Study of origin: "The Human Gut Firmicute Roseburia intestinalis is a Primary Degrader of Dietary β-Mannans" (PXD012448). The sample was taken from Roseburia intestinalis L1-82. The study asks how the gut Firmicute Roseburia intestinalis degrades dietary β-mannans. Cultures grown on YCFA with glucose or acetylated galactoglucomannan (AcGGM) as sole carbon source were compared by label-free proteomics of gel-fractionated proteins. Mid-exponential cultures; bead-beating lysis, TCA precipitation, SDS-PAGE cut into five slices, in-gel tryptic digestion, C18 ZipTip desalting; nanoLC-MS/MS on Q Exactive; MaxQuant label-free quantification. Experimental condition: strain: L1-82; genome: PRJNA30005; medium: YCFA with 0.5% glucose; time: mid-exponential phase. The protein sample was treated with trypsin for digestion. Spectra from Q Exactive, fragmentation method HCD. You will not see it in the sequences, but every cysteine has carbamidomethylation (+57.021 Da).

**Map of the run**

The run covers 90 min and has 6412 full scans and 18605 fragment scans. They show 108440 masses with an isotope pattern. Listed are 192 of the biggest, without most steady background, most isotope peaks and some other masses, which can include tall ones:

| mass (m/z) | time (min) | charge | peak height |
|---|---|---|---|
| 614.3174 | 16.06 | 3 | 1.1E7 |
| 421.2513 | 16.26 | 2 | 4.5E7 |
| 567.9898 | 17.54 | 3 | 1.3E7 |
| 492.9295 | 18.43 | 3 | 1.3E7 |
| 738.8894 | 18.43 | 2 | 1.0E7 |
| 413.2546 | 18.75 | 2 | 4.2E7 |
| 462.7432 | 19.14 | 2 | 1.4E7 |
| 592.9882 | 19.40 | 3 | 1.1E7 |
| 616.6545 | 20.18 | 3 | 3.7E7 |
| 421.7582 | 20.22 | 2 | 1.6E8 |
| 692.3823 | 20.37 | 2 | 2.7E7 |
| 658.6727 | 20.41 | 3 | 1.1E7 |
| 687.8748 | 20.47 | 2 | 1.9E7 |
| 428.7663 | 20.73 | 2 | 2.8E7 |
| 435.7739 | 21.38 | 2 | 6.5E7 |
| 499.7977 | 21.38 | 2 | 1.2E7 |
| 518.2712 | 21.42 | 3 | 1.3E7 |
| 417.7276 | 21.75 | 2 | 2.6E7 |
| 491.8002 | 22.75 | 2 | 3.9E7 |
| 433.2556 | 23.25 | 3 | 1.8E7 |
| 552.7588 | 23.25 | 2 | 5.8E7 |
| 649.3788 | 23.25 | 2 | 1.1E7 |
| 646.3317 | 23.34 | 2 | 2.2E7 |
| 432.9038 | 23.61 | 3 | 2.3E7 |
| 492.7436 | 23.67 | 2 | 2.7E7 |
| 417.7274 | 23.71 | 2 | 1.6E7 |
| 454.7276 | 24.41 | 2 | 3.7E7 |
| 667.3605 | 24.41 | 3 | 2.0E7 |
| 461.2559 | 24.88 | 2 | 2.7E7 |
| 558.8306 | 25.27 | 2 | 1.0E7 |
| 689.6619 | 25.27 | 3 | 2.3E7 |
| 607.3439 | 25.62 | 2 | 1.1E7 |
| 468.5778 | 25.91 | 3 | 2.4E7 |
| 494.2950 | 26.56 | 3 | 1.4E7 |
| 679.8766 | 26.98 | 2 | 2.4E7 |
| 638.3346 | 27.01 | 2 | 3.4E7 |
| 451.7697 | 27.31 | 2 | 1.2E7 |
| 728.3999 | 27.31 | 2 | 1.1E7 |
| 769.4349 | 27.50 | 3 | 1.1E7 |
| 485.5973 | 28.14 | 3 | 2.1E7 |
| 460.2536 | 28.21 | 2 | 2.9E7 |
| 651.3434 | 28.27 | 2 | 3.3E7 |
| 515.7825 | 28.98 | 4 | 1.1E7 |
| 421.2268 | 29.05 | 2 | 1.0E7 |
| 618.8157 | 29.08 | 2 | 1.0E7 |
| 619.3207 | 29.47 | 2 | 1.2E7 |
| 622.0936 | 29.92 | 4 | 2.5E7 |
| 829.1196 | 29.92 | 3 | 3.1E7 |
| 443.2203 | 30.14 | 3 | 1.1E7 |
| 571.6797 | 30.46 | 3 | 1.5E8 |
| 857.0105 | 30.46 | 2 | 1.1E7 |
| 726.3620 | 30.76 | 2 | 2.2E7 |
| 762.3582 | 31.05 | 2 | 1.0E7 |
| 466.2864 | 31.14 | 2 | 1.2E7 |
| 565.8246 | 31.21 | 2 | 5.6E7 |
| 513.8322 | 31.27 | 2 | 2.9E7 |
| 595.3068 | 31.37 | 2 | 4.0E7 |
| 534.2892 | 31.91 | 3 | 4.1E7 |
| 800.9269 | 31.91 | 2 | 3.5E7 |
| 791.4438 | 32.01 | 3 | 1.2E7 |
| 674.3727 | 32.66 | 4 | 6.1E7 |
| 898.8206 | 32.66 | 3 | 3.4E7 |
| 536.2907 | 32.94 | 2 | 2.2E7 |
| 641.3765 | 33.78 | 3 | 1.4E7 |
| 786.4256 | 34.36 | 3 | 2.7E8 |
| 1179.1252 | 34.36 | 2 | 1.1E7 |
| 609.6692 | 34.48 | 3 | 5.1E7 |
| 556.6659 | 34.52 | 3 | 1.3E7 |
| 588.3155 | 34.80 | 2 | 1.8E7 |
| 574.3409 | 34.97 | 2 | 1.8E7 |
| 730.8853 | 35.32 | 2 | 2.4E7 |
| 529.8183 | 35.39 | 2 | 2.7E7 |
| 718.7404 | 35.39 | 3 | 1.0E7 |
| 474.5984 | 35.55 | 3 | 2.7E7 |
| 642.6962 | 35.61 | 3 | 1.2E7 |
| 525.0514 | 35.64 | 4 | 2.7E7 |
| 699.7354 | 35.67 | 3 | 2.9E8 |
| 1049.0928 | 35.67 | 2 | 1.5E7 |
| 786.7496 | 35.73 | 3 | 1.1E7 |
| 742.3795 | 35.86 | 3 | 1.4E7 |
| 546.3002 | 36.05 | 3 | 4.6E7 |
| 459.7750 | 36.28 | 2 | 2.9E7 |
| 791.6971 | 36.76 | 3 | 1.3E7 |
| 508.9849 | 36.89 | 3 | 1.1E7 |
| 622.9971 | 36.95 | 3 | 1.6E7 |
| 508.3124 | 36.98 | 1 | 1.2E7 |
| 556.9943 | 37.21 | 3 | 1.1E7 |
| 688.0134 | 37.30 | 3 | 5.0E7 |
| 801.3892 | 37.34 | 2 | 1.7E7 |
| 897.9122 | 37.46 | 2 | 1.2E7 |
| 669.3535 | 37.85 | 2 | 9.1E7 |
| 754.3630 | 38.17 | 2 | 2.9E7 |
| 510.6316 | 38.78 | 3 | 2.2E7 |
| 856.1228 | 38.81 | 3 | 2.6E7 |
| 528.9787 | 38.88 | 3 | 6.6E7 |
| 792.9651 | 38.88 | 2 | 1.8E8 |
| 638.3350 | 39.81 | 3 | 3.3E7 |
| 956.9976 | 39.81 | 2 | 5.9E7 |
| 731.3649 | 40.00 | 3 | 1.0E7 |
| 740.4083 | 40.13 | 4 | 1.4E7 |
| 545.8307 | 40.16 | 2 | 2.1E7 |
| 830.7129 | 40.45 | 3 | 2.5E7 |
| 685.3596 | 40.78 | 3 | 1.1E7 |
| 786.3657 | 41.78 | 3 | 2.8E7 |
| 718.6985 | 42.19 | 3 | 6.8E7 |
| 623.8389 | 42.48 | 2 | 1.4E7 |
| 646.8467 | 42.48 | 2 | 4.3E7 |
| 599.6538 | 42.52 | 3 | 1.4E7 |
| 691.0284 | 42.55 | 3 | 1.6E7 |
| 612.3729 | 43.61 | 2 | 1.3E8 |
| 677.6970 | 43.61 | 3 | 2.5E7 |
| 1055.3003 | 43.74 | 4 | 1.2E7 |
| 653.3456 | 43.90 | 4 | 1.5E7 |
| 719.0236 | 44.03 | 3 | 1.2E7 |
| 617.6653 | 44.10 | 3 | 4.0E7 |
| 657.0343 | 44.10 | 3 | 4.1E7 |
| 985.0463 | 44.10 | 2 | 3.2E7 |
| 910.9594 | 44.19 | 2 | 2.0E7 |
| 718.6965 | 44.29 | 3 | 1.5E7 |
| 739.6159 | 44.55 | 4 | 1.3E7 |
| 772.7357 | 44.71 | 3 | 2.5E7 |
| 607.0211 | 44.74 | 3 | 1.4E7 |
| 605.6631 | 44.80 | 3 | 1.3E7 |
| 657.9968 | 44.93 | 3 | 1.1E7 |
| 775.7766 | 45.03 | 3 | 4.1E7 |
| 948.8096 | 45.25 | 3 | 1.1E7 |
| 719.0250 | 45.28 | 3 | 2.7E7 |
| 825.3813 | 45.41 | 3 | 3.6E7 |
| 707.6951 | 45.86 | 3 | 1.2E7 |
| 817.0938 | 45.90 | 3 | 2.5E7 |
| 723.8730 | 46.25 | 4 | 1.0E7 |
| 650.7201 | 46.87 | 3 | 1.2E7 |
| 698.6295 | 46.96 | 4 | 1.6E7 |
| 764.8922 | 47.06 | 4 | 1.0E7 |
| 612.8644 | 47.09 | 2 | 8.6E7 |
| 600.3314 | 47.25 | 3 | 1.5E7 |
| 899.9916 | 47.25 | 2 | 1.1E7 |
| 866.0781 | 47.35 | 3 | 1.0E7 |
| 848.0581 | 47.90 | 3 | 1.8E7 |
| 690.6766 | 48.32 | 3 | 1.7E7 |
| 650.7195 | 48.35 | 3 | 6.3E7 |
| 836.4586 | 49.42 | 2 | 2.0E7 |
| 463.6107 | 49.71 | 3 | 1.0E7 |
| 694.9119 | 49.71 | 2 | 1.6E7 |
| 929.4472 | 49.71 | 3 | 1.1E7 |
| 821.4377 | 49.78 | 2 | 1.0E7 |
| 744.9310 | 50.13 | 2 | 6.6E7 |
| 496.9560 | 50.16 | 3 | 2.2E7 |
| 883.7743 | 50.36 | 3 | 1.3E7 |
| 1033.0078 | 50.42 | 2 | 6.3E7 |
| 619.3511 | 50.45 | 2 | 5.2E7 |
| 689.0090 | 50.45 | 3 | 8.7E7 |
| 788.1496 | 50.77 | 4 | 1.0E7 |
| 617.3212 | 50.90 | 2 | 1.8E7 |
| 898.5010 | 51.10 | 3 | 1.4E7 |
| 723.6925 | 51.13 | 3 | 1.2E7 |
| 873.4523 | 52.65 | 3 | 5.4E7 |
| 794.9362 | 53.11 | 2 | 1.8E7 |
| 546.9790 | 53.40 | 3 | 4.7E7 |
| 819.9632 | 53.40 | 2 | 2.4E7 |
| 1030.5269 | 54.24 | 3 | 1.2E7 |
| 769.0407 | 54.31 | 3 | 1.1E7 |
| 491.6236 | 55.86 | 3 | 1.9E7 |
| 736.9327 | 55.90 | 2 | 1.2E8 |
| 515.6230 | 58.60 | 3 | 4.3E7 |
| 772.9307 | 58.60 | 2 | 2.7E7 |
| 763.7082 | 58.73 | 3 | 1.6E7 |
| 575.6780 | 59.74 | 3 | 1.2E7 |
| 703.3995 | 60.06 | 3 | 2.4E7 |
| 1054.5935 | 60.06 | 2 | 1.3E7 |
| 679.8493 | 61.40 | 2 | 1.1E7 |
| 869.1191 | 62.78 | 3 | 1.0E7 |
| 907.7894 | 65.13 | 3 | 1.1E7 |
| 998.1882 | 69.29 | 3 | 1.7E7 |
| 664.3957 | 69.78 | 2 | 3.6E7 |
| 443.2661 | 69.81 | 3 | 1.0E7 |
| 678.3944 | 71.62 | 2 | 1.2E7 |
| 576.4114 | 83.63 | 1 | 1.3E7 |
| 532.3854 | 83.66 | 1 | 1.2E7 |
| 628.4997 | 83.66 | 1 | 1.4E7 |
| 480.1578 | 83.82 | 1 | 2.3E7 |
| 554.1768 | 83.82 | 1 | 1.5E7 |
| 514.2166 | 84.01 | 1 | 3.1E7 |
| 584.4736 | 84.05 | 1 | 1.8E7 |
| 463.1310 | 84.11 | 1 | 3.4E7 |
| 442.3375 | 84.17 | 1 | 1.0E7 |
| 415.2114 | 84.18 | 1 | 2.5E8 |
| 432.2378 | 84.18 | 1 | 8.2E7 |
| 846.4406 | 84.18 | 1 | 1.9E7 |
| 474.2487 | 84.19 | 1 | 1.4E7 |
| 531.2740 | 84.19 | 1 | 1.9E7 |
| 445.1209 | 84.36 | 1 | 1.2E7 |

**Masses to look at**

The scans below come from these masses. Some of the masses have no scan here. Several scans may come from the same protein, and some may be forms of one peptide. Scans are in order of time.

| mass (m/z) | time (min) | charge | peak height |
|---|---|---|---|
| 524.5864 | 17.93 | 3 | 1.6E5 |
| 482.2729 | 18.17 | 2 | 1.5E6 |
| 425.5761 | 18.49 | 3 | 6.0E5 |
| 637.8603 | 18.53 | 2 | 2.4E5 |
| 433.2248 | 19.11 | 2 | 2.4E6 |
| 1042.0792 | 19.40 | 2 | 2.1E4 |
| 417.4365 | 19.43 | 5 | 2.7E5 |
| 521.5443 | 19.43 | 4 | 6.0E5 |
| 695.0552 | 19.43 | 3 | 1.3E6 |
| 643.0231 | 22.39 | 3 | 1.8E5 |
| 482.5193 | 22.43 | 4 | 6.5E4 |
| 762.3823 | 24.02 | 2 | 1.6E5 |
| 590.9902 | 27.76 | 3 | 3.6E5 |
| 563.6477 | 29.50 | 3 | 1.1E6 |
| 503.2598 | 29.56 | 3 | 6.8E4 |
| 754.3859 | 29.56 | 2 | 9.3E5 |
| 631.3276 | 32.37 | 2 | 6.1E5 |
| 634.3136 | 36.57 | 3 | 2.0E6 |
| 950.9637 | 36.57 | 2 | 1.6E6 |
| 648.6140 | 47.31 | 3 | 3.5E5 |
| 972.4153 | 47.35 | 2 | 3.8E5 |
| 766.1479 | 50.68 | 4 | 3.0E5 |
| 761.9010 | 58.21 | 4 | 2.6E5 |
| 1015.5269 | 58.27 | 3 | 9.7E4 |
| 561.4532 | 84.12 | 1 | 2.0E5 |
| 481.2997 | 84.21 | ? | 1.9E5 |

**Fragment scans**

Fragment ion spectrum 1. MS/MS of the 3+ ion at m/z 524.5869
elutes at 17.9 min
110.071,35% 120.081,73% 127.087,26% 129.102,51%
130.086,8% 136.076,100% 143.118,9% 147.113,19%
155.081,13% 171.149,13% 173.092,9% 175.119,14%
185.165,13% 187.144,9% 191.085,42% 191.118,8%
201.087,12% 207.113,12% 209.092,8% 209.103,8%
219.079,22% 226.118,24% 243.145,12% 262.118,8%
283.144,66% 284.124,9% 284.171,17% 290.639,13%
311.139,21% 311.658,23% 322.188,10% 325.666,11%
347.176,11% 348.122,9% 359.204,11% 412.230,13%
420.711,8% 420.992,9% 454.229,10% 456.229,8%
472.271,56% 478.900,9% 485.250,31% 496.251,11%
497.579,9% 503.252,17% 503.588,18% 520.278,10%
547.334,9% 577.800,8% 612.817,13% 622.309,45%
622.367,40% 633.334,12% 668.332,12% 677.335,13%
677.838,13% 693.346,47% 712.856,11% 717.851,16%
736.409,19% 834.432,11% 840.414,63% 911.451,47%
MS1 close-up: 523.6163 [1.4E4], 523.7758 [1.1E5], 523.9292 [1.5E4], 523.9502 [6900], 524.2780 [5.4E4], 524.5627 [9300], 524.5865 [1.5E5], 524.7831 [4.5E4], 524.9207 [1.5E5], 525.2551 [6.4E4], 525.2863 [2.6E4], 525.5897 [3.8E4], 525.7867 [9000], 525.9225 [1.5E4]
Labelled peaks: 322.188 [y2 +RF], 485.250 [y3 +Y], 622.309 [y4 +H], 311.658 [y4^2], 693.346 [y5 +A], 347.176 [y5^2], 840.414 [y6 +F], 420.711 [y6^2], 911.451 [y7 +A], 456.229 [y7^2], 520.278 [y8^2 +K], 612.817 [y10^2 +AN], 677.335 [y11^2 +E], 712.856 [y12^2 +A], 219.079 [b2 +M[Oxidation]A], 348.122 [b3 +E], 668.332 [y11-H2O^2], 155.081 [b2-CH4SO], 284.124 [b3-CH4SO], 191.085 [a2], 503.252 [precursor-CH4SO^3], 173.092 [internal AE-CO], 201.087 [internal AE], 209.103 [internal AH], 243.145 [internal NK], 110.071 [immonium H], 120.081 [immonium F], 136.076 [immonium Y], 503.588 [precursor-CH4SO^3 13C], 677.838 [y11^2 13C]
Peptide: M[Oxidation]AEANKAFAHYRF [firm, 99%]
Source protein: Small ribosomal subunit protein uS7 (rpsG, C7GG89)

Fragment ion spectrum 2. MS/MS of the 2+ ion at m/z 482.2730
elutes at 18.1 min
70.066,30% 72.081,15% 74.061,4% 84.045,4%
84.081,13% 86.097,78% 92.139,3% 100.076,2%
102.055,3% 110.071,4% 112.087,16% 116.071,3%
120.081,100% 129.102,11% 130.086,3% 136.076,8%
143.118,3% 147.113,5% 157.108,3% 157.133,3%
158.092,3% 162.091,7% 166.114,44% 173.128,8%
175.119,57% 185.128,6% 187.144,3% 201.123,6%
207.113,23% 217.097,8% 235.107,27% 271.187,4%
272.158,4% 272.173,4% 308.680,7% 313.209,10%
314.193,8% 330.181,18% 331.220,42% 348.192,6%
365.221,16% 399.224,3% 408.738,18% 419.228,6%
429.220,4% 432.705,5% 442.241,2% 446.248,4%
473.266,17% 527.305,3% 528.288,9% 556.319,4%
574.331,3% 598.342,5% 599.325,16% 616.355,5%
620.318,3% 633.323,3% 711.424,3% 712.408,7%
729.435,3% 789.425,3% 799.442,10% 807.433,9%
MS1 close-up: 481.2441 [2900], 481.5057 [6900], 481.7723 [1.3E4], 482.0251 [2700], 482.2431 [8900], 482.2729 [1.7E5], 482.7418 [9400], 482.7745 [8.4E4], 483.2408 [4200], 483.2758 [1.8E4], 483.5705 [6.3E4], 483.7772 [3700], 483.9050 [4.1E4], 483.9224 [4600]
Labelled peaks: 175.119 [y1 +R], 331.220 [y2 +R], 446.248 [y3 +D], 616.355 [y5 +AV], 308.680 [y5^2], 729.435 [y6 +L], 365.221 [y6^2], 408.738 [y7^2 +S], 235.107 [b2 +FS], 348.192 [b3 +L], 419.228 [b4 +A], 633.323 [b6 +VD], 789.425 [b7 +R], 157.108 [y1-H2O], 158.092 [y1-NH3], 313.209 [y2-H2O], 314.193 [y2-NH3], 429.220 [y3-NH3], 527.305 [y4-H2O], 528.288 [y4-NH3], 598.342 [y5-H2O], 599.325 [y5-NH3], 711.424 [y6-H2O], 712.408 [y6-NH3], 799.442 [y7-NH3], 217.097 [b2-H2O], 330.181 [b3-H2O], 207.113 [a2], 473.266 [precursor-H2O^2], 157.133 [internal LA-CO], 173.128 [internal SL-CO], 185.128 [internal LA], 201.123 [internal SL], 272.158 [internal SLA], 399.224 [internal LAVD], 442.241 [internal AVDR], 72.081 [immonium V], 86.097 [immonium L/I], 112.087 [immonium R-NH3], 120.081 [immonium F]
Peptide: FSLAVDRR [firm, 99%]
Source protein: Single-stranded DNA-binding protein (ssb_2, C7G9B0)

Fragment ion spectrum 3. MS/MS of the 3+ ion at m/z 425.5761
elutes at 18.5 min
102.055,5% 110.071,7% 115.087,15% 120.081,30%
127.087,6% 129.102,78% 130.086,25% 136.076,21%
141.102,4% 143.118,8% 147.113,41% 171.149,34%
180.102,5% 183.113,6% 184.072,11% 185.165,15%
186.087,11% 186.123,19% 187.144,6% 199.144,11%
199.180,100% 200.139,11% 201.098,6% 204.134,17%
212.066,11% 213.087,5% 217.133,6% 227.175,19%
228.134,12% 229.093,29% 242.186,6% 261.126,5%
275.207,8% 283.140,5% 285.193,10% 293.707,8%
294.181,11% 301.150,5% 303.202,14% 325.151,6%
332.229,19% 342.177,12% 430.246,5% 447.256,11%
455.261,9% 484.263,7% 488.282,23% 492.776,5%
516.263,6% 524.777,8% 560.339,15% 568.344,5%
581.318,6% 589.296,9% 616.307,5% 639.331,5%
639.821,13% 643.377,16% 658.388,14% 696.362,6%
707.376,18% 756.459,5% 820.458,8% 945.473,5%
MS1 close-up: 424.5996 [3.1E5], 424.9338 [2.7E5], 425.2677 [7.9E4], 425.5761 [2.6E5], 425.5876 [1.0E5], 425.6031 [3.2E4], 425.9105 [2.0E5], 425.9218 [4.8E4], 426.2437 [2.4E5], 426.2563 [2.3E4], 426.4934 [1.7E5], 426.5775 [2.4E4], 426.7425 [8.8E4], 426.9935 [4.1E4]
Labelled peaks: 147.113 [y1 +K], 275.207 [y2 +K], 332.229 [y3 +G], 447.256 [y4 +D], 560.339 [y5 +L], 707.376 [y6 +M[Oxidation]], 820.458 [y7 +I], 524.777 [y9^2 +NN], 581.318 [y10^2 +I], 227.175 [b2 +LI], 455.261 [b4 +NN], 568.344 [b5 +I], 129.102 [y1-H2O], 130.086 [y1-NH3], 643.377 [y6-CH4SO], 756.459 [y7-CH4SO], 492.776 [y9-CH4SO^2], 516.263 [y9-NH3^2], 199.180 [a2], 301.150 [internal DGK], 342.177 [internal INN]
Peptide: LINNIM[Oxidation]LDGKK [firm, 99%]
Source protein: Small ribosomal subunit protein uS7 (rpsG, C7GG89)

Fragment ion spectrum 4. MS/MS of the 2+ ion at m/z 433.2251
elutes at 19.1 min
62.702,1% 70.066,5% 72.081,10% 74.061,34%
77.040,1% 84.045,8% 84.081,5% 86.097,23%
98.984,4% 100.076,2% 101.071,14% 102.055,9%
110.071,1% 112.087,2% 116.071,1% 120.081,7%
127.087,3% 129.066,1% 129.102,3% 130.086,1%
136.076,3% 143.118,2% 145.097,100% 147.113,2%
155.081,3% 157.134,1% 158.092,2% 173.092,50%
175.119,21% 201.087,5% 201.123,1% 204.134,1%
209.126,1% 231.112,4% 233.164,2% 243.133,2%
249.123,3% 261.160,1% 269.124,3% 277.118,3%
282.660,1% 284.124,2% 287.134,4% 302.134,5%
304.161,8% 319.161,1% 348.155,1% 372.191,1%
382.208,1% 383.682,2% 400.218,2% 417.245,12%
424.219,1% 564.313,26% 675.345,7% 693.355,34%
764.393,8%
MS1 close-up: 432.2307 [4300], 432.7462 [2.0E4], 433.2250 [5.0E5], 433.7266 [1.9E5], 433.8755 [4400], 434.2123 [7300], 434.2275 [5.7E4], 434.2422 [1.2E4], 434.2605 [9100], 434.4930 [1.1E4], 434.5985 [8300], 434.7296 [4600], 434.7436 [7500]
Labelled peaks: 175.119 [y1 +R], 304.161 [y2 +E], 417.245 [y3 +L], 564.313 [y4 +F], 282.660 [y4^2], 693.355 [y5 +E], 764.393 [y6 +A], 173.092 [b2 +TA], 302.134 [b3 +E], 158.092 [y1-NH3], 287.134 [y2-NH3], 400.218 [y3-NH3], 675.345 [y5-H2O], 155.081 [b2-H2O], 284.124 [b3-H2O], 74.061 [a1], 145.097 [a2], 424.219 [precursor-H2O^2], 201.087 [internal AE], 233.164 [internal FL-CO], 243.133 [internal LE], 249.123 [internal EF-CO], 261.160 [internal FL], 277.118 [internal EF], 348.155 [internal AEF], 84.045 [immonium E-H2O], 86.097 [immonium L/I], 102.055 [immonium E], 112.087 [immonium R-NH3], 120.081 [immonium F]
Peptide: TAEFLER [firm, 98%]
Source protein: Single-stranded DNA-binding protein (ssb_2, C7G9B0)

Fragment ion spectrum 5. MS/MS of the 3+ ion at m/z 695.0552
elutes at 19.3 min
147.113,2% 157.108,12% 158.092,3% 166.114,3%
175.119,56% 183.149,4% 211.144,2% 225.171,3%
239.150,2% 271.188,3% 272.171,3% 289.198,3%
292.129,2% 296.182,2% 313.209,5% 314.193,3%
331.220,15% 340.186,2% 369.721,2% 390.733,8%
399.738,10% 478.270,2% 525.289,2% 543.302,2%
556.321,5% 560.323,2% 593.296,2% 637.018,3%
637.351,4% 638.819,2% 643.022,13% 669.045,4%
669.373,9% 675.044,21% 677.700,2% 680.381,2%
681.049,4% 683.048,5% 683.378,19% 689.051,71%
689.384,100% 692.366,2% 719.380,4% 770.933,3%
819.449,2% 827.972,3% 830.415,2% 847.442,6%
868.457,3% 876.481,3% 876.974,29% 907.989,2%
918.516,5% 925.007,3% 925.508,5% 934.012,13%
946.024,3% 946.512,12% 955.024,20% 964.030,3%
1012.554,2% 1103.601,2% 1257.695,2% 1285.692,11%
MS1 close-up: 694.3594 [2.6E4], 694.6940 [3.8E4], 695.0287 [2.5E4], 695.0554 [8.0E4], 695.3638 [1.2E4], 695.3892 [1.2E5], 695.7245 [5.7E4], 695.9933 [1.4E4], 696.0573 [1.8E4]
Labelled peaks: 175.119 [y1 +R], 331.220 [y2 +R], 166.114 [y2^2], 543.302 [y4 +PD], 399.738 [y6^2 +VR], 964.030 [y17^2], 643.022 [y17^3], 556.321 [b6], 719.380 [b7 +Y], 847.442 [b8 +Q], 946.512 [b9 +V], 1285.692 [b12 +PIE], 770.933 [b14^2 +VR], 876.974 [b16^2 +PD], 955.024 [b17^2 +R], 157.108 [y1-H2O], 158.092 [y1-NH3], 313.209 [y2-H2O], 314.193 [y2-NH3], 525.289 [y4-H2O], 390.733 [y6-H2O^2], 560.323 [y9-H2O^2], 830.415 [b8-NH3], 868.457 [b16-NH3^2], 946.024 [b17-H2O^2], 819.449 [a8], 918.516 [a9], 1257.695 [a12], 689.051 [precursor-H2O^3], 689.384 [precursor-NH3^3], 183.149 [internal PI-CO], 211.144 [internal PI], 292.129 [internal YQ], 340.186 [internal PIE]
Peptide: RIGGATYQVPIEVRPDRR [firm, 99%]
Source protein: Small ribosomal subunit protein uS7 (rpsG, C7GG89)

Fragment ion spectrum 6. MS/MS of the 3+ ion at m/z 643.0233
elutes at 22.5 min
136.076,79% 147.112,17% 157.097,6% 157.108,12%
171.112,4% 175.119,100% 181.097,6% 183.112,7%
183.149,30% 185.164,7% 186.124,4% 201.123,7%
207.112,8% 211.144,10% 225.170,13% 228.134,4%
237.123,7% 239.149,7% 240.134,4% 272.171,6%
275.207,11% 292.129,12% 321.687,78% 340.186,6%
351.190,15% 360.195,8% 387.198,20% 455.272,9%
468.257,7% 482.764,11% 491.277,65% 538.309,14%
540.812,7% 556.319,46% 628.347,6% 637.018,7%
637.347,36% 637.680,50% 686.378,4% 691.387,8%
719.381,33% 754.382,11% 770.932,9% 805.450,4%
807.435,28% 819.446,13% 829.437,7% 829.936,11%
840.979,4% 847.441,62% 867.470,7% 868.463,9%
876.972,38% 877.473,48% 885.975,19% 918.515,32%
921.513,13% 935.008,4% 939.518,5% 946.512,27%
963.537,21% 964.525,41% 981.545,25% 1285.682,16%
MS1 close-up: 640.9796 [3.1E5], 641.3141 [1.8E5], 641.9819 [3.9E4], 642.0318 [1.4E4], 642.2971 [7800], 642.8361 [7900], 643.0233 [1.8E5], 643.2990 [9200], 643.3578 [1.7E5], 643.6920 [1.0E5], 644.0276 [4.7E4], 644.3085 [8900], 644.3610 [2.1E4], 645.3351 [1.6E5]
Compared with scan 5, this peptide measures about 156.10 Da lighter. Recurring here: scan 5's b6, b7, b8, b9, b12, b14^2, b16^2 and y1. Moved by the same mass, divided by the ion's charge: scan 5's y4 to 387.198 (y3 here), y6^2 to 321.687 (y5^2 here), y17^2 to 885.975 (y16^2 here).
Labelled peaks: 175.119 [y1 +R], 387.198 [y3 +PD], 321.687 [y5^2 +VR], 981.545 [y8 +PIE], 491.277 [y8^2], 540.812 [y9^2 +V], 686.378 [y11^2 +YQ], 829.437 [y15^2], 885.975 [y16^2 +I], 455.272 [b5], 556.319 [b6 +T], 719.381 [b7 +Y], 360.195 [b7^2], 847.441 [b8 +Q], 946.512 [b9 +V], 1285.682 [b12 +PIE], 770.932 [b14^2 +VR], 876.972 [b16^2 +PD], 157.108 [y1-H2O], 754.382 [y6-NH3], 867.470 [y7-NH3], 963.537 [y8-H2O], 964.525 [y8-NH3], 482.764 [y8-NH3^2], 538.309 [b6-H2O], 351.190 [b7-H2O^2], 868.463 [b16-NH3^2], 691.387 [a7], 819.446 [a8], 918.515 [a9], 637.018 [precursor-H2O^3], 637.347 [precursor-NH3^3], 171.112 [internal IG], 183.149 [internal PI-CO], 211.144 [internal PI], 228.134 [internal QV], 292.129 [internal YQ], 340.186 [internal PIE], 468.257 [internal VRPD], 136.076 [immonium Y], 637.680 [precursor-NH3^3 13C], 829.936 [y15^2 13C], 877.473 [b16^2 13C]
Peptide: RIGGATYQVPIEVRPDR [firm, 99%]
Source protein: Small ribosomal subunit protein uS7 (rpsG, C7GG89)

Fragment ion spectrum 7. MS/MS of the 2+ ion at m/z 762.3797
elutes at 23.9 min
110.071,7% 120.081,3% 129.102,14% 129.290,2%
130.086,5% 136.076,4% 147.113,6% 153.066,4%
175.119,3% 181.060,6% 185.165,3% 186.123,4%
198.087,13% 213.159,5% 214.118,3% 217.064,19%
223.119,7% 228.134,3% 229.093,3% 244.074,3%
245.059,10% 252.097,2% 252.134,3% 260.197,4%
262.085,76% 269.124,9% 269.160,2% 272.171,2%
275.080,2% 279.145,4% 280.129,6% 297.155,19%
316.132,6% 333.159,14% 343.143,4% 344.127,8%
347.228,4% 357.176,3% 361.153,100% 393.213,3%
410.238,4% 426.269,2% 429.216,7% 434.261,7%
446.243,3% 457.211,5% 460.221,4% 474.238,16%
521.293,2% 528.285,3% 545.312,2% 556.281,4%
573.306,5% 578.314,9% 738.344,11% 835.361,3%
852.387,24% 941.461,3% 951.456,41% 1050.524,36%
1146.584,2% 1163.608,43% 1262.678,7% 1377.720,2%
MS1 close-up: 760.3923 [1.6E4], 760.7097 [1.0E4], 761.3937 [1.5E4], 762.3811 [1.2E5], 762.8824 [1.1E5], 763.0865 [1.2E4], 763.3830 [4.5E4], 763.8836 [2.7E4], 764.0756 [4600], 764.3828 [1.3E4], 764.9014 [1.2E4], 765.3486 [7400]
Labelled peaks: 147.113 [y1 +K], 260.197 [y2 +L], 347.228 [y3 +S], 434.261 [y4 +S], 521.293 [y5 +S], 578.314 [y6 +G], 738.344 [y7 +C], 852.387 [y8 +N], 951.456 [y9 +V], 1050.524 [y10 +V], 1163.608 [y11 +L], 1262.678 [y12 +V], 262.085 [b2 +M[Oxidation]N], 361.153 [b3 +V], 474.238 [b4 +L], 573.306 [b5 +V], 129.102 [y1-H2O], 130.086 [y1-NH3], 835.361 [y8-NH3], 1146.584 [y11-NH3], 198.087 [b2-CH4SO], 244.074 [b2-H2O], 245.059 [b2-NH3], 297.155 [b3-CH4SO], 343.143 [b3-H2O], 344.127 [b3-NH3], 410.238 [b4-CH4SO], 457.211 [b4-NH3], 556.281 [b5-NH3], 333.159 [a3], 446.243 [a4], 545.312 [a5], 185.165 [internal VL-CO], 186.123 [internal NV-CO], 213.159 [internal VL], 214.118 [internal NV], 275.080 [internal NC], 426.269 [internal NVLV]
Peptide: M[Oxidation]NVLVVNCGSSSLK [firm, 99%]
Source protein: Acetate kinase (ackA, C7GEX0)

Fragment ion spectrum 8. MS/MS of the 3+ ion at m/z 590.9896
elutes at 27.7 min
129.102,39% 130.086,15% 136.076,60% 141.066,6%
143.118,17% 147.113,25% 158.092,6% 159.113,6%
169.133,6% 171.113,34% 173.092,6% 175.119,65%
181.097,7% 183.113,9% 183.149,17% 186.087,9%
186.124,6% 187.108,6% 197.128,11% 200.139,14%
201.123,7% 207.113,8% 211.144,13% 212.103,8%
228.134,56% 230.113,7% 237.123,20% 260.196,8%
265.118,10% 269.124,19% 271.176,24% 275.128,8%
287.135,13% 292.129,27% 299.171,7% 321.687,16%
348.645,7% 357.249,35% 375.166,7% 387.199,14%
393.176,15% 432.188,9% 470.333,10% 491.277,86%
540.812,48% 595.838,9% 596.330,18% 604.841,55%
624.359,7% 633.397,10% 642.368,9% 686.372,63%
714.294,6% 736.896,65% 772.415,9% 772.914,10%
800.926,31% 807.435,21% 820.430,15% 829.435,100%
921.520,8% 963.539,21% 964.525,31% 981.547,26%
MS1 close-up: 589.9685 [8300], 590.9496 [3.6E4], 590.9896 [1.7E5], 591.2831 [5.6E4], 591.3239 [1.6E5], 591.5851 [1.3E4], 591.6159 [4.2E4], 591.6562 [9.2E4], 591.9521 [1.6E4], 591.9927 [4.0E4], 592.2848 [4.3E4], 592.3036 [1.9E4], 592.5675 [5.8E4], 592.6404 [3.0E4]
Against scan 6, the neutral mass is about 156.10 Da lighter. The peaks in common include scan 6's y1, y3, y5^2, y8, y8^2, y9^2, y11^2 and y15^2. Moved by the same mass: scan 6's b5 to 299.171 (b4 here).
Labelled peaks: 175.119 [y1 +R], 387.199 [y3 +PD], 642.368 [y5 +VR], 321.687 [y5^2], 981.547 [y8 +PIE], 491.277 [y8^2], 540.812 [y9^2 +V], 604.841 [y10^2 +Q], 686.372 [y11^2 +Y], 736.896 [y12^2 +T], 772.415 [y13^2 +A], 800.926 [y14^2 +G], 829.435 [y15^2 +G], 171.113 [b2 +IG], 228.134 [b3 +G], 299.171 [b4 +A], 158.092 [y1-NH3], 624.359 [y5-H2O], 963.539 [y8-H2O], 964.525 [y8-NH3], 595.838 [y10-H2O^2], 596.330 [y10-NH3^2], 820.430 [y15-H2O^2], 143.118 [a2], 200.139 [a3], 271.176 [a4], 169.133 [internal VP-CO], 173.092 [internal AT], 183.149 [internal PI-CO], 186.087 [internal GGA], 197.128 [internal VP], 211.144 [internal PI], 212.103 [internal GAT-H2O], 230.113 [internal GAT], 237.123 [internal TY-CO], 265.118 [internal TY], 287.135 [internal GGAT], 292.129 [internal YQ], 375.166 [internal TYQ-H2O], 393.176 [internal TYQ], 136.076 [immonium Y], 772.914 [y13^2 13C]
Peptide: IGGATYQVPIEVRPDR [firm, 99%]
Source protein: Small ribosomal subunit protein uS7 (rpsG, C7GG89)

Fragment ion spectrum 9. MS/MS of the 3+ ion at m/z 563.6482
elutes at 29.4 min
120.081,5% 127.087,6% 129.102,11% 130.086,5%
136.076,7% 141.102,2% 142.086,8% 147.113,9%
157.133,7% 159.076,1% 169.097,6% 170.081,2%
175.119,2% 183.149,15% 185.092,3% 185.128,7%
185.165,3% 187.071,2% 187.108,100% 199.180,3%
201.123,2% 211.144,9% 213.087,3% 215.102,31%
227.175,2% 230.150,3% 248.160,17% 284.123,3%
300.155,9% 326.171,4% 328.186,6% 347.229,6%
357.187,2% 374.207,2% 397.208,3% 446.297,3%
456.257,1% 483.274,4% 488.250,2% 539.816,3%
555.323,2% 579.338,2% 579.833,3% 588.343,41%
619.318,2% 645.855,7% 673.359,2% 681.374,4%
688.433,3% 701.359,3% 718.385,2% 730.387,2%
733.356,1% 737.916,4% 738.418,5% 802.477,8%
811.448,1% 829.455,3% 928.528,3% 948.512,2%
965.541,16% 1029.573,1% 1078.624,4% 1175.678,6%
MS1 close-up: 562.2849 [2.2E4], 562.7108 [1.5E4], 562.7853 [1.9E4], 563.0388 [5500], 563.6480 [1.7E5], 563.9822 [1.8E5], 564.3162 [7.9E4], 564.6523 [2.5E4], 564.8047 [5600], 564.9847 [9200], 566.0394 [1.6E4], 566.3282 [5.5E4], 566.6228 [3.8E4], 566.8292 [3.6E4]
Labelled peaks: 147.113 [y1 +K], 248.160 [y2 +T], 347.229 [y3 +V], 446.297 [y4 +V], 688.433 [y6 +NK], 802.477 [y7 +N], 965.541 [y8 +Y], 483.274 [y8^2], 1078.624 [y9 +L], 539.816 [y9^2], 1175.678 [y10 +P], 588.343 [y10^2], 645.855 [y11^2 +D], 681.374 [y12^2 +A], 737.916 [y13^2 +L], 215.102 [b2 +DV], 328.186 [b3 +L], 129.102 [y1-H2O], 130.086 [y1-NH3], 230.150 [y2-H2O], 948.512 [y8-NH3], 579.338 [y10-H2O^2], 579.833 [y10-NH3^2], 187.108 [a2], 157.133 [internal LA-CO], 159.076 [internal AD-CO], 183.149 [internal PL-CO], 185.092 [internal DP-CO], 185.128 [internal LA], 187.071 [internal AD], 201.123 [internal VT], 211.144 [internal PL], 213.087 [internal DP], 284.123 [internal ADP], 300.155 [internal LAD], 326.171 [internal DPL], 357.187 [internal NNK], 374.207 [internal PLY], 397.208 [internal LADP], 456.257 [internal NNKV], 488.250 [internal PLYN], 730.387 [internal PLYNNK], 136.076 [immonium Y], 738.418 [y13^2 13C]
Peptide: DVLADPLYNNKVVTK [firm, 99%]
Source protein: Small ribosomal subunit protein uS7 (rpsG, C7GG89)

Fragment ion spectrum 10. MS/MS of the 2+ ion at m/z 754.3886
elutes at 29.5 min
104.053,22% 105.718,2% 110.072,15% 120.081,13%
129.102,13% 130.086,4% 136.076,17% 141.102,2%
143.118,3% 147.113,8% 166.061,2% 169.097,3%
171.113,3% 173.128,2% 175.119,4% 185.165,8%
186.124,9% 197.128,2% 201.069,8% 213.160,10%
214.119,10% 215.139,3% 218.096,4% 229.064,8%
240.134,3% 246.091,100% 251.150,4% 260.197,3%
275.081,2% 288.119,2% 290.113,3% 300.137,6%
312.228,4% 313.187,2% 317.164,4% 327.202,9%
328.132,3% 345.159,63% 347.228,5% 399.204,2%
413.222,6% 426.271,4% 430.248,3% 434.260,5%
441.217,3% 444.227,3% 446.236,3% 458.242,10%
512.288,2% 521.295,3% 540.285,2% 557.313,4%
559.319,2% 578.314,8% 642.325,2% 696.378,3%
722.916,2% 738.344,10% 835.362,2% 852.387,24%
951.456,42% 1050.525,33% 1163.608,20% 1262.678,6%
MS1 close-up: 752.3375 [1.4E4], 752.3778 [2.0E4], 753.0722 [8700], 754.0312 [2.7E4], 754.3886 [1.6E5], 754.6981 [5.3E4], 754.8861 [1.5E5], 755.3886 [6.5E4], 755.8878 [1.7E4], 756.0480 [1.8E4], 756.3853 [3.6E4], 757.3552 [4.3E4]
Relative to scan 7, the neutral mass is about 15.98 Da lighter. Recurring here: scan 7's y5, y6, y7, y8, y9, y10, y11 and y12. Shifted by that mass: that scan's b5 to 557.313.
Labelled peaks: 147.113 [y1 +K], 260.197 [y2 +L], 347.228 [y3 +S], 434.260 [y4 +S], 521.295 [y5 +S], 578.314 [y6 +G], 738.344 [y7 +C], 852.387 [y8 +N], 951.456 [y9 +V], 1050.525 [y10 +V], 1163.608 [y11 +L], 1262.678 [y12 +V], 246.091 [b2 +MN], 345.159 [b3 +V], 458.242 [b4 +L], 557.313 [b5 +V], 129.102 [y1-H2O], 130.086 [y1-NH3], 835.362 [y8-NH3], 229.064 [b2-NH3], 328.132 [b3-NH3], 441.217 [b4-NH3], 540.285 [b5-NH3], 218.096 [a2], 317.164 [a3], 430.248 [a4], 185.165 [internal VL-CO], 186.124 [internal NV-CO], 213.160 [internal VL], 214.119 [internal NV], 275.081 [internal NC], 312.228 [internal VLV], 313.187 [internal VVN], 327.202 [internal NVL], 426.271 [internal NVLV], 104.053 [immonium M]
Peptide: MNVLVVNCGSSSLK [firm, 99%]
Source protein: Acetate kinase (ackA, C7GEX0)

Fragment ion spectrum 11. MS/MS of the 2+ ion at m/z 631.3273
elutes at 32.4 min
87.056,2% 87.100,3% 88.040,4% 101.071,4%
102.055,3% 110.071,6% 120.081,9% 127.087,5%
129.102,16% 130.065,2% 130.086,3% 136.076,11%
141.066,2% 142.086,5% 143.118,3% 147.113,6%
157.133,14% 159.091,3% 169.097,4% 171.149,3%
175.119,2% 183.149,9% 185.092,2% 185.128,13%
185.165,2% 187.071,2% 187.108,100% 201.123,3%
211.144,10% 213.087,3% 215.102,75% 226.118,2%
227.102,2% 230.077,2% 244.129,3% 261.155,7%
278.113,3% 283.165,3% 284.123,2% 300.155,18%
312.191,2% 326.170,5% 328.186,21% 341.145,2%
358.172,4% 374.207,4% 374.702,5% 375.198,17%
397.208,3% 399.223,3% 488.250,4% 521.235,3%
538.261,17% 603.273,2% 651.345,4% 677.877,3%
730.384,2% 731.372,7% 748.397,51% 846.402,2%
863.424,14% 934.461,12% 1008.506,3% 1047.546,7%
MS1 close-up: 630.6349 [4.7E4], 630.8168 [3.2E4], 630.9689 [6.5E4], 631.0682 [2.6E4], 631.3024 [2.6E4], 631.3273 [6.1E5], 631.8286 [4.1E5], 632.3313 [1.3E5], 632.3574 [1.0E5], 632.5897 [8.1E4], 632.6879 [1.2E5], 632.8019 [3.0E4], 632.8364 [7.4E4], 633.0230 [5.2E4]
Relative to scan 9, the neutral mass is about 427.28 Da lighter. Shared peaks include scan 9's b2, b3 and y1. Moved by the same mass: scan 9's y6 to 261.155 (y2 here), y7 to 375.198 (y3 here), y8 to 538.261 (y4 here), y9 to 651.345 (y5 here), y10 to 748.397 (y6 here).
Labelled peaks: 147.113 [y1 +K], 261.155 [y2 +N], 375.198 [y3 +N], 538.261 [y4 +Y], 651.345 [y5 +L], 748.397 [y6 +P], 374.702 [y6^2], 863.424 [y7 +D], 934.461 [y8 +A], 1047.546 [y9 +L], 215.102 [b2 +DV], 328.186 [b3 +L], 399.223 [b4 +A], 129.102 [y1-H2O], 130.086 [y1-NH3], 244.129 [y2-NH3], 358.172 [y3-NH3], 521.235 [y4-NH3], 731.372 [y6-NH3], 846.402 [y7-NH3], 88.040 [a1], 187.108 [a2], 157.133 [internal LA-CO], 183.149 [internal PL-CO], 185.092 [internal DP-CO], 185.128 [internal LA], 187.071 [internal AD], 211.144 [internal PL], 213.087 [internal DP], 278.113 [internal YN], 284.123 [internal ADP], 300.155 [internal LAD], 326.170 [internal DPL], 374.207 [internal PLY], 397.208 [internal LADP], 488.250 [internal PLYN], 87.056 [immonium N], 136.076 [immonium Y]
Peptide: DVLADPLYNNK [firm, 99%]
Source protein: Small ribosomal subunit protein uS7 (rpsG, C7GG89)

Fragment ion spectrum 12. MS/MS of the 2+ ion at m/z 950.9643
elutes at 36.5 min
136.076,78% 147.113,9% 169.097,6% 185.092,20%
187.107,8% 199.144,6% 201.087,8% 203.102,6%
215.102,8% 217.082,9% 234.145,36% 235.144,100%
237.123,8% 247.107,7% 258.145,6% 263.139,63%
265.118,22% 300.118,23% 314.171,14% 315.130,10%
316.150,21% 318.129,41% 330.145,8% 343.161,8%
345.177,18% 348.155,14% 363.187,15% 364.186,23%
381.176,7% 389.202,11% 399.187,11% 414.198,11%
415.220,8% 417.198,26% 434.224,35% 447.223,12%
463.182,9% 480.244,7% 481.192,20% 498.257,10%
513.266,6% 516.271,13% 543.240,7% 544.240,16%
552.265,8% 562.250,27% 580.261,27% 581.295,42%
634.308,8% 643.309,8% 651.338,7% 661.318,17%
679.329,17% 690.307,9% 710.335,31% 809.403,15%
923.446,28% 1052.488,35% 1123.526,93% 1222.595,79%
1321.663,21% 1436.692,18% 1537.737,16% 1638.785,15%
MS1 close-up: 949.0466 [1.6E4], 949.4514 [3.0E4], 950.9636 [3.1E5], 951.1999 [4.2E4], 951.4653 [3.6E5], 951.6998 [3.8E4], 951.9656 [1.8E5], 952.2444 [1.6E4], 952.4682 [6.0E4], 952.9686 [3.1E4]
Labelled peaks: 147.113 [y1 +K], 234.145 [y2 +S], 363.187 [y3 +E], 434.224 [y4 +A], 581.295 [y5 +F], 710.335 [y6 +E], 809.403 [y7 +V], 923.446 [y8 +N], 1052.488 [y9 +E], 1123.526 [y10 +A], 1222.595 [y11 +V], 1321.663 [y12 +V], 1436.692 [y13 +D], 1537.737 [y14 +T], 1638.785 [y15 +T], 263.139 [b2 +VY], 364.186 [b3 +T], 580.261 [b5 +TD], 679.329 [b6 +V], 345.177 [y3-H2O], 417.198 [y4-NH3], 447.223 [b4-H2O], 562.250 [b5-H2O], 661.318 [b6-H2O], 235.144 [a2], 552.265 [a5], 651.338 [a6], 185.092 [internal TT-H2O], 187.107 [internal DV-CO], 199.144 [internal VV], 201.087 [internal AE], 203.102 [internal TT], 215.102 [internal DV], 217.082 [internal TD], 237.123 [internal YT-CO], 247.107 [internal YT-H2O], 265.118 [internal YT], 300.118 [internal TTD-H2O], 314.171 [internal DVV], 315.130 [internal AEN], 316.150 [internal TDV], 318.129 [internal TTD], 330.145 [internal EFA-H2O], 343.161 [internal ENV], 348.155 [internal EFA], 414.198 [internal VAEN], 415.220 [internal TDVV], 481.192 [internal YTTD], 136.076 [immonium Y]
Peptide: VYTTDVVAENVEFAESK [firm, 99%]
Source protein: Single-stranded DNA-binding protein (ssb_2, C7G9B0)

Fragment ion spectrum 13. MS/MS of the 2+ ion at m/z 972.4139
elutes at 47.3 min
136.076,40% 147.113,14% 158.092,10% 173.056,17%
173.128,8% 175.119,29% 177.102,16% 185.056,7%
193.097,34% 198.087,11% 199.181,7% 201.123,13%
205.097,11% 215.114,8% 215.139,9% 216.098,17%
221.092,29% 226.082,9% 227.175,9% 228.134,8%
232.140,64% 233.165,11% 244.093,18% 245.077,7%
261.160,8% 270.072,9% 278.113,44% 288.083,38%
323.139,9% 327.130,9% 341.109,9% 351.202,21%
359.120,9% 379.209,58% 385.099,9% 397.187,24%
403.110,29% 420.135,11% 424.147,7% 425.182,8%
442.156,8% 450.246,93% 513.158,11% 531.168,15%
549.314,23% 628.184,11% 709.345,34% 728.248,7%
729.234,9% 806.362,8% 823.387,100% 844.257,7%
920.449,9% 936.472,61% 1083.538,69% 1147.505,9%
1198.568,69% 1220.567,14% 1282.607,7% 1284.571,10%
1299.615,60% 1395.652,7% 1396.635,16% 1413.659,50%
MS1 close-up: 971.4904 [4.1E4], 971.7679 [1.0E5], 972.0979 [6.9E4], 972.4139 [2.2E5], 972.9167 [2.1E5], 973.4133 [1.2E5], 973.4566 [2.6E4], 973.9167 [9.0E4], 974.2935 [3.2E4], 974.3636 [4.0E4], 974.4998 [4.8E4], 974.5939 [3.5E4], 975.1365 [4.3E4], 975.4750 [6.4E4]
Labelled peaks: 175.119 [y1 +R], 232.140 [y2 +G], 379.209 [y3 +F], 450.246 [y4 +A], 549.314 [y5 +V], 709.345 [y6 +C], 823.387 [y7 +N], 936.472 [y8 +I], 1083.538 [y9 +F], 1198.568 [y10 +D], 1299.615 [y11 +T], 1413.659 [y12 +N], 173.056 [b2 +DG], 288.083 [b3 +D], 403.110 [b4 +D], 531.168 [b5 +Q], 158.092 [y1-NH3], 215.114 [y2-NH3], 806.362 [y7-NH3], 1395.652 [y12-H2O], 1396.635 [y12-NH3], 270.072 [b3-H2O], 385.099 [b4-H2O], 513.158 [b5-H2O], 628.184 [b6-NH3], 728.248 [b7-H2O], 729.234 [b7-NH3], 844.257 [b8-NH3], 177.102 [internal FG-CO], 198.087 [internal NT-H2O], 205.097 [internal FG], 216.098 [internal NT], 228.134 [internal IN], 233.165 [internal FI-CO], 244.093 [internal DQ], 261.160 [internal FI], 359.120 [internal DDQ]
Peptide: DGDDQNTDFINCVAFGR [firm, 99%]
Source protein: Single-stranded DNA-binding protein (ssb_2, C7G9B0)

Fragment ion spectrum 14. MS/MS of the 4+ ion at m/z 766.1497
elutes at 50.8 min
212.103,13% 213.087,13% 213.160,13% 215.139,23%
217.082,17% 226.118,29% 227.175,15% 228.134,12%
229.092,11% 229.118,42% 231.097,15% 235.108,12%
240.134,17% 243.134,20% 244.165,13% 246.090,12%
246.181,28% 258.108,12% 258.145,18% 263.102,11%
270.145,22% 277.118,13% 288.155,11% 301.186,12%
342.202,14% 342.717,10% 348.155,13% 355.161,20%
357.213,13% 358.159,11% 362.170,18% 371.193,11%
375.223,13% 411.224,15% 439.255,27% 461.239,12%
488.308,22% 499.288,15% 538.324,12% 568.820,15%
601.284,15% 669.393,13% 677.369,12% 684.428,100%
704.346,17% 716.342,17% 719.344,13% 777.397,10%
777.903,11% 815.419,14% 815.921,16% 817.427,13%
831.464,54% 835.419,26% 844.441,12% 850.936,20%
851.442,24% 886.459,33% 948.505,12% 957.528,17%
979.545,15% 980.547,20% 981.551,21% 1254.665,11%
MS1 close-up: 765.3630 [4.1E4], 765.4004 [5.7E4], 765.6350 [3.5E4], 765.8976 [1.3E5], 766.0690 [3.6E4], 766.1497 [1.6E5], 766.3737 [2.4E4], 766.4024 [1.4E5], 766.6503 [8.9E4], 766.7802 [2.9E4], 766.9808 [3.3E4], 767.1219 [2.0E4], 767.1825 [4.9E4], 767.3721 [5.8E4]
Labelled peaks: 246.181 [y2 +VK], 375.223 [y3 +E], 488.308 [y4 +L], 684.428 [y6 +PV], 342.717 [y6^2], 831.464 [y7 +M[Oxidation]], 229.118 [b2 +VE], 358.159 [b3 +E], 716.342 [b6 +KTE], 844.441 [b7 +K], 1254.665 [b11], 677.369 [b12^2 +V], 815.419 [b14^2 +FE], 850.936 [b15^2 +A], 886.459 [b16^2 +A], 357.213 [y3-H2O], 342.202 [internal LEV], 348.155 [internal FEA], 411.224 [internal PALE], 439.255 [internal PVLE], 538.324 [internal PVLEV], 815.921 [b14^2 13C], 851.442 [b15^2 13C]
Peptide: VEEKTEKPALEVFEAAMNNVM[Oxidation]PVLEVK picked at isotope +1 [good, 90%]
Source protein: Small ribosomal subunit protein uS7 (rpsG, C7GG89)

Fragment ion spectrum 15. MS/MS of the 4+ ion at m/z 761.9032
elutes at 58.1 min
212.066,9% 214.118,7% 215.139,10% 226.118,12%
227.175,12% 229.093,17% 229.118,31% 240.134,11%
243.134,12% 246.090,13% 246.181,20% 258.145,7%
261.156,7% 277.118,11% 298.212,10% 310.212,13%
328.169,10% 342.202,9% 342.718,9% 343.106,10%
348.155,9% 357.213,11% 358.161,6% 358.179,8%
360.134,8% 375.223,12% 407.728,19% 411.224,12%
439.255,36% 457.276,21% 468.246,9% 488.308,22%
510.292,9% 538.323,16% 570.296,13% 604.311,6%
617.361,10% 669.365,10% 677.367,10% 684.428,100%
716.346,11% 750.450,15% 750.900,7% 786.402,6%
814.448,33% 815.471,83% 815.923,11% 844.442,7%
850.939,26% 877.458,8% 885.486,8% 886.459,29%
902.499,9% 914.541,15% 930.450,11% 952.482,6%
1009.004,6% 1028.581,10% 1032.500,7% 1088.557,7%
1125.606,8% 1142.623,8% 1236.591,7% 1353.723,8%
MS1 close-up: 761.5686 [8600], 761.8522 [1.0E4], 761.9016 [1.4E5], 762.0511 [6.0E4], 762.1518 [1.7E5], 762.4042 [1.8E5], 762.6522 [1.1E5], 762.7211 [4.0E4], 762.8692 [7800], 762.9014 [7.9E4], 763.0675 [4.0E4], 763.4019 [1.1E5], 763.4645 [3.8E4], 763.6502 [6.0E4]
Labelled peaks: 246.181 [y2 +VK], 375.223 [y3 +E], 488.308 [y4 +L], 684.428 [y6 +PV], 342.718 [y6^2], 815.471 [y7 +M], 914.541 [y8 +V], 1028.581 [y9 +N], 1142.623 [y10 +N], 229.118 [b2 +VE], 358.161 [b3 +E], 716.346 [b6 +KTE], 844.442 [b7 +K], 1125.606 [b10 +PAL], 1353.723 [b12 +EV], 677.367 [b12^2], 750.900 [b13^2 +F], 850.939 [b15^2 +EA], 886.459 [b16^2 +A], 1009.004 [b18^2 +MN], 357.213 [y3-H2O], 468.246 [b4-H2O], 877.458 [b16-H2O^2], 214.118 [internal NV], 215.139 [internal LE-CO], 229.093 [internal NN], 240.134 [internal EK-H2O], 243.134 [internal LE], 246.090 [internal MN], 258.145 [internal EK], 277.118 [internal FE], 310.212 [internal PVL], 328.169 [internal VMP], 342.202 [internal LEV], 348.155 [internal FEA], 360.134 [internal MNN], 411.224 [internal PALE], 439.255 [internal PVLE], 510.292 [internal PALEV], 538.323 [internal PVLEV]
Peptide: VEEKTEKPALEVFEAAMNNVMPVLEVK [firm, 99%]
Source protein: Small ribosomal subunit protein uS7 (rpsG, C7GG89)

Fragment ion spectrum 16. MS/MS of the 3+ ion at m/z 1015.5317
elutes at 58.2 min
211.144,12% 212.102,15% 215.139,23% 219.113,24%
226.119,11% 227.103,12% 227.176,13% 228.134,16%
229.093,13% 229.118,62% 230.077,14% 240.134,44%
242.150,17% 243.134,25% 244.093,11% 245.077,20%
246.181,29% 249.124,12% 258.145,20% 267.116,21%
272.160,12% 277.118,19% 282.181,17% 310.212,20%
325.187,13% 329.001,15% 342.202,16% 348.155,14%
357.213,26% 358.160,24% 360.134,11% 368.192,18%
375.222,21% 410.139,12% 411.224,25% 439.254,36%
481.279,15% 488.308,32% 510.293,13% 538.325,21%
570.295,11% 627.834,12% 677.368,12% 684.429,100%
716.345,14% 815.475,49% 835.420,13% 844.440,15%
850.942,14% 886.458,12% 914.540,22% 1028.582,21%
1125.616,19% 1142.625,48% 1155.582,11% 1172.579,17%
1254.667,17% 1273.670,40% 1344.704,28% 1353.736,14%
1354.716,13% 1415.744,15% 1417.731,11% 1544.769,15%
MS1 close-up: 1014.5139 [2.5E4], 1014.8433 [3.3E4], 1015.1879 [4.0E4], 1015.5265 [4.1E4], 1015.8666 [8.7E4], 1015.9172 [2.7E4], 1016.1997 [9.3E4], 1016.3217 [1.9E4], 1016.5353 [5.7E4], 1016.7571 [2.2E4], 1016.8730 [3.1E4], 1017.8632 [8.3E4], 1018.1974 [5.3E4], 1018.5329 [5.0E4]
The same neutral mass as scan 15, at another charge and at about the same time. The peaks in common include scan 15's y2, y3, y4, y6, y7, y8, y9 and y10.
Labelled peaks: 246.181 [y2 +VK], 375.222 [y3 +E], 488.308 [y4 +L], 684.429 [y6 +PV], 815.475 [y7 +M], 914.540 [y8 +V], 1028.582 [y9 +N], 1142.625 [y10 +N], 1273.670 [y11 +M], 1344.704 [y12 +A], 1415.744 [y13 +A], 1544.769 [y14 +E], 229.118 [b2 +VE], 358.160 [b3 +E], 716.345 [b6 +KTE], 844.440 [b7 +K], 1125.616 [b10 +PAL], 1254.667 [b11 +E], 627.834 [b11^2], 1353.736 [b12 +V], 677.368 [b12^2], 850.942 [b15^2 +FEA], 886.458 [b16^2 +A], 357.213 [y3-H2O], 1172.579 [b21-NH3^2], 215.139 [internal LE-CO], 229.093 [internal NN], 240.134 [internal EK-H2O], 243.134 [internal LE], 249.124 [internal FE-CO], 258.145 [internal EK], 277.118 [internal FE], 282.181 [internal PAL], 310.212 [internal PVL], 342.202 [internal LEV], 348.155 [internal FEA], 360.134 [internal MNN], 411.224 [internal PALE], 439.254 [internal PVLE], 510.293 [internal PALEV], 538.325 [internal PVLEV]
Peptide: VEEKTEKPALEVFEAAMNNVMPVLEVK [firm, 99%]
Source protein: Small ribosomal subunit protein uS7 (rpsG, C7GG89)

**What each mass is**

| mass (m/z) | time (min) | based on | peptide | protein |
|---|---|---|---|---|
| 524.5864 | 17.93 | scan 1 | M[Oxidation]AEANKAFAHYRF | rpsG |
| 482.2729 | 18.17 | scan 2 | FSLAVDRR | Single-stranded DNA-binding protein (C7G9B0) |
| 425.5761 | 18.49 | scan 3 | LINNIM[Oxidation]LDGKK | rpsG |
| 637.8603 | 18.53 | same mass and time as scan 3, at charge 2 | LINNIM[Oxidation]LDGKK | rpsG |
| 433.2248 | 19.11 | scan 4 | TAEFLER | Single-stranded DNA-binding protein (C7G9B0) |
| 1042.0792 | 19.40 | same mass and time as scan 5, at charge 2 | RIGGATYQVPIEVRPDRR | rpsG |
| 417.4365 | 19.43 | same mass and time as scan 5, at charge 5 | RIGGATYQVPIEVRPDRR | rpsG |
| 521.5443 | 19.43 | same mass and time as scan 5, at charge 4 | RIGGATYQVPIEVRPDRR | rpsG |
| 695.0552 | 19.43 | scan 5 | RIGGATYQVPIEVRPDRR | rpsG |
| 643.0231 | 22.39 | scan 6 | RIGGATYQVPIEVRPDR | rpsG |
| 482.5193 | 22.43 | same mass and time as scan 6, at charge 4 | RIGGATYQVPIEVRPDR | rpsG |
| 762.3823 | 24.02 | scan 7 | M[Oxidation]NVLVVNCGSSSLK | ackA |
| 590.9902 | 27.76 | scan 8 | IGGATYQVPIEVRPDR | rpsG |
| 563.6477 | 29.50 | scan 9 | DVLADPLYNNKVVTK | rpsG |
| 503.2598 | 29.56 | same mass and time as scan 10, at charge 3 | MNVLVVNCGSSSLK | ackA |
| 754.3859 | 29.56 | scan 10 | MNVLVVNCGSSSLK | ackA |
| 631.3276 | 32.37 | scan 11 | DVLADPLYNNK | rpsG |
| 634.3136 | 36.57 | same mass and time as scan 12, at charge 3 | VYTTDVVAENVEFAESK | Single-stranded DNA-binding protein (C7G9B0) |
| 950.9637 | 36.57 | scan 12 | VYTTDVVAENVEFAESK | Single-stranded DNA-binding protein (C7G9B0) |
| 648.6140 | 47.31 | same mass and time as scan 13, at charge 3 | DGDDQNTDFINCVAFGR | Single-stranded DNA-binding protein (C7G9B0) |
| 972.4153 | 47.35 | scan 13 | DGDDQNTDFINCVAFGR | Single-stranded DNA-binding protein (C7G9B0) |
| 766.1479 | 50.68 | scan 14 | VEEKTEKPALEVFEAAMNNVM[Oxidation]PVLEVK picked at isotope +1 | rpsG |
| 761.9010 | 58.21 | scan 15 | VEEKTEKPALEVFEAAMNNVMPVLEVK | rpsG |
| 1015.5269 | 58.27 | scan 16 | VEEKTEKPALEVFEAAMNNVMPVLEVK | rpsG |
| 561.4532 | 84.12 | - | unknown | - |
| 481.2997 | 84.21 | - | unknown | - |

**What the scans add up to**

- Scans 1, 3, 5, 6, 8, 9, 11, 14, 15 and 16: 8 peptides of Small ribosomal subunit protein uS7 (rpsG, C7GG89). These scans cover residues 18-43, 57-83, 86-103 and 151-163 of its 163 residues.
- Scans 2, 4, 12 and 13: 4 peptides of Single-stranded DNA-binding protein (ssb_2, C7G9B0). These scans cover residues 30-37, 41-64 and 91-107 of its 148 residues.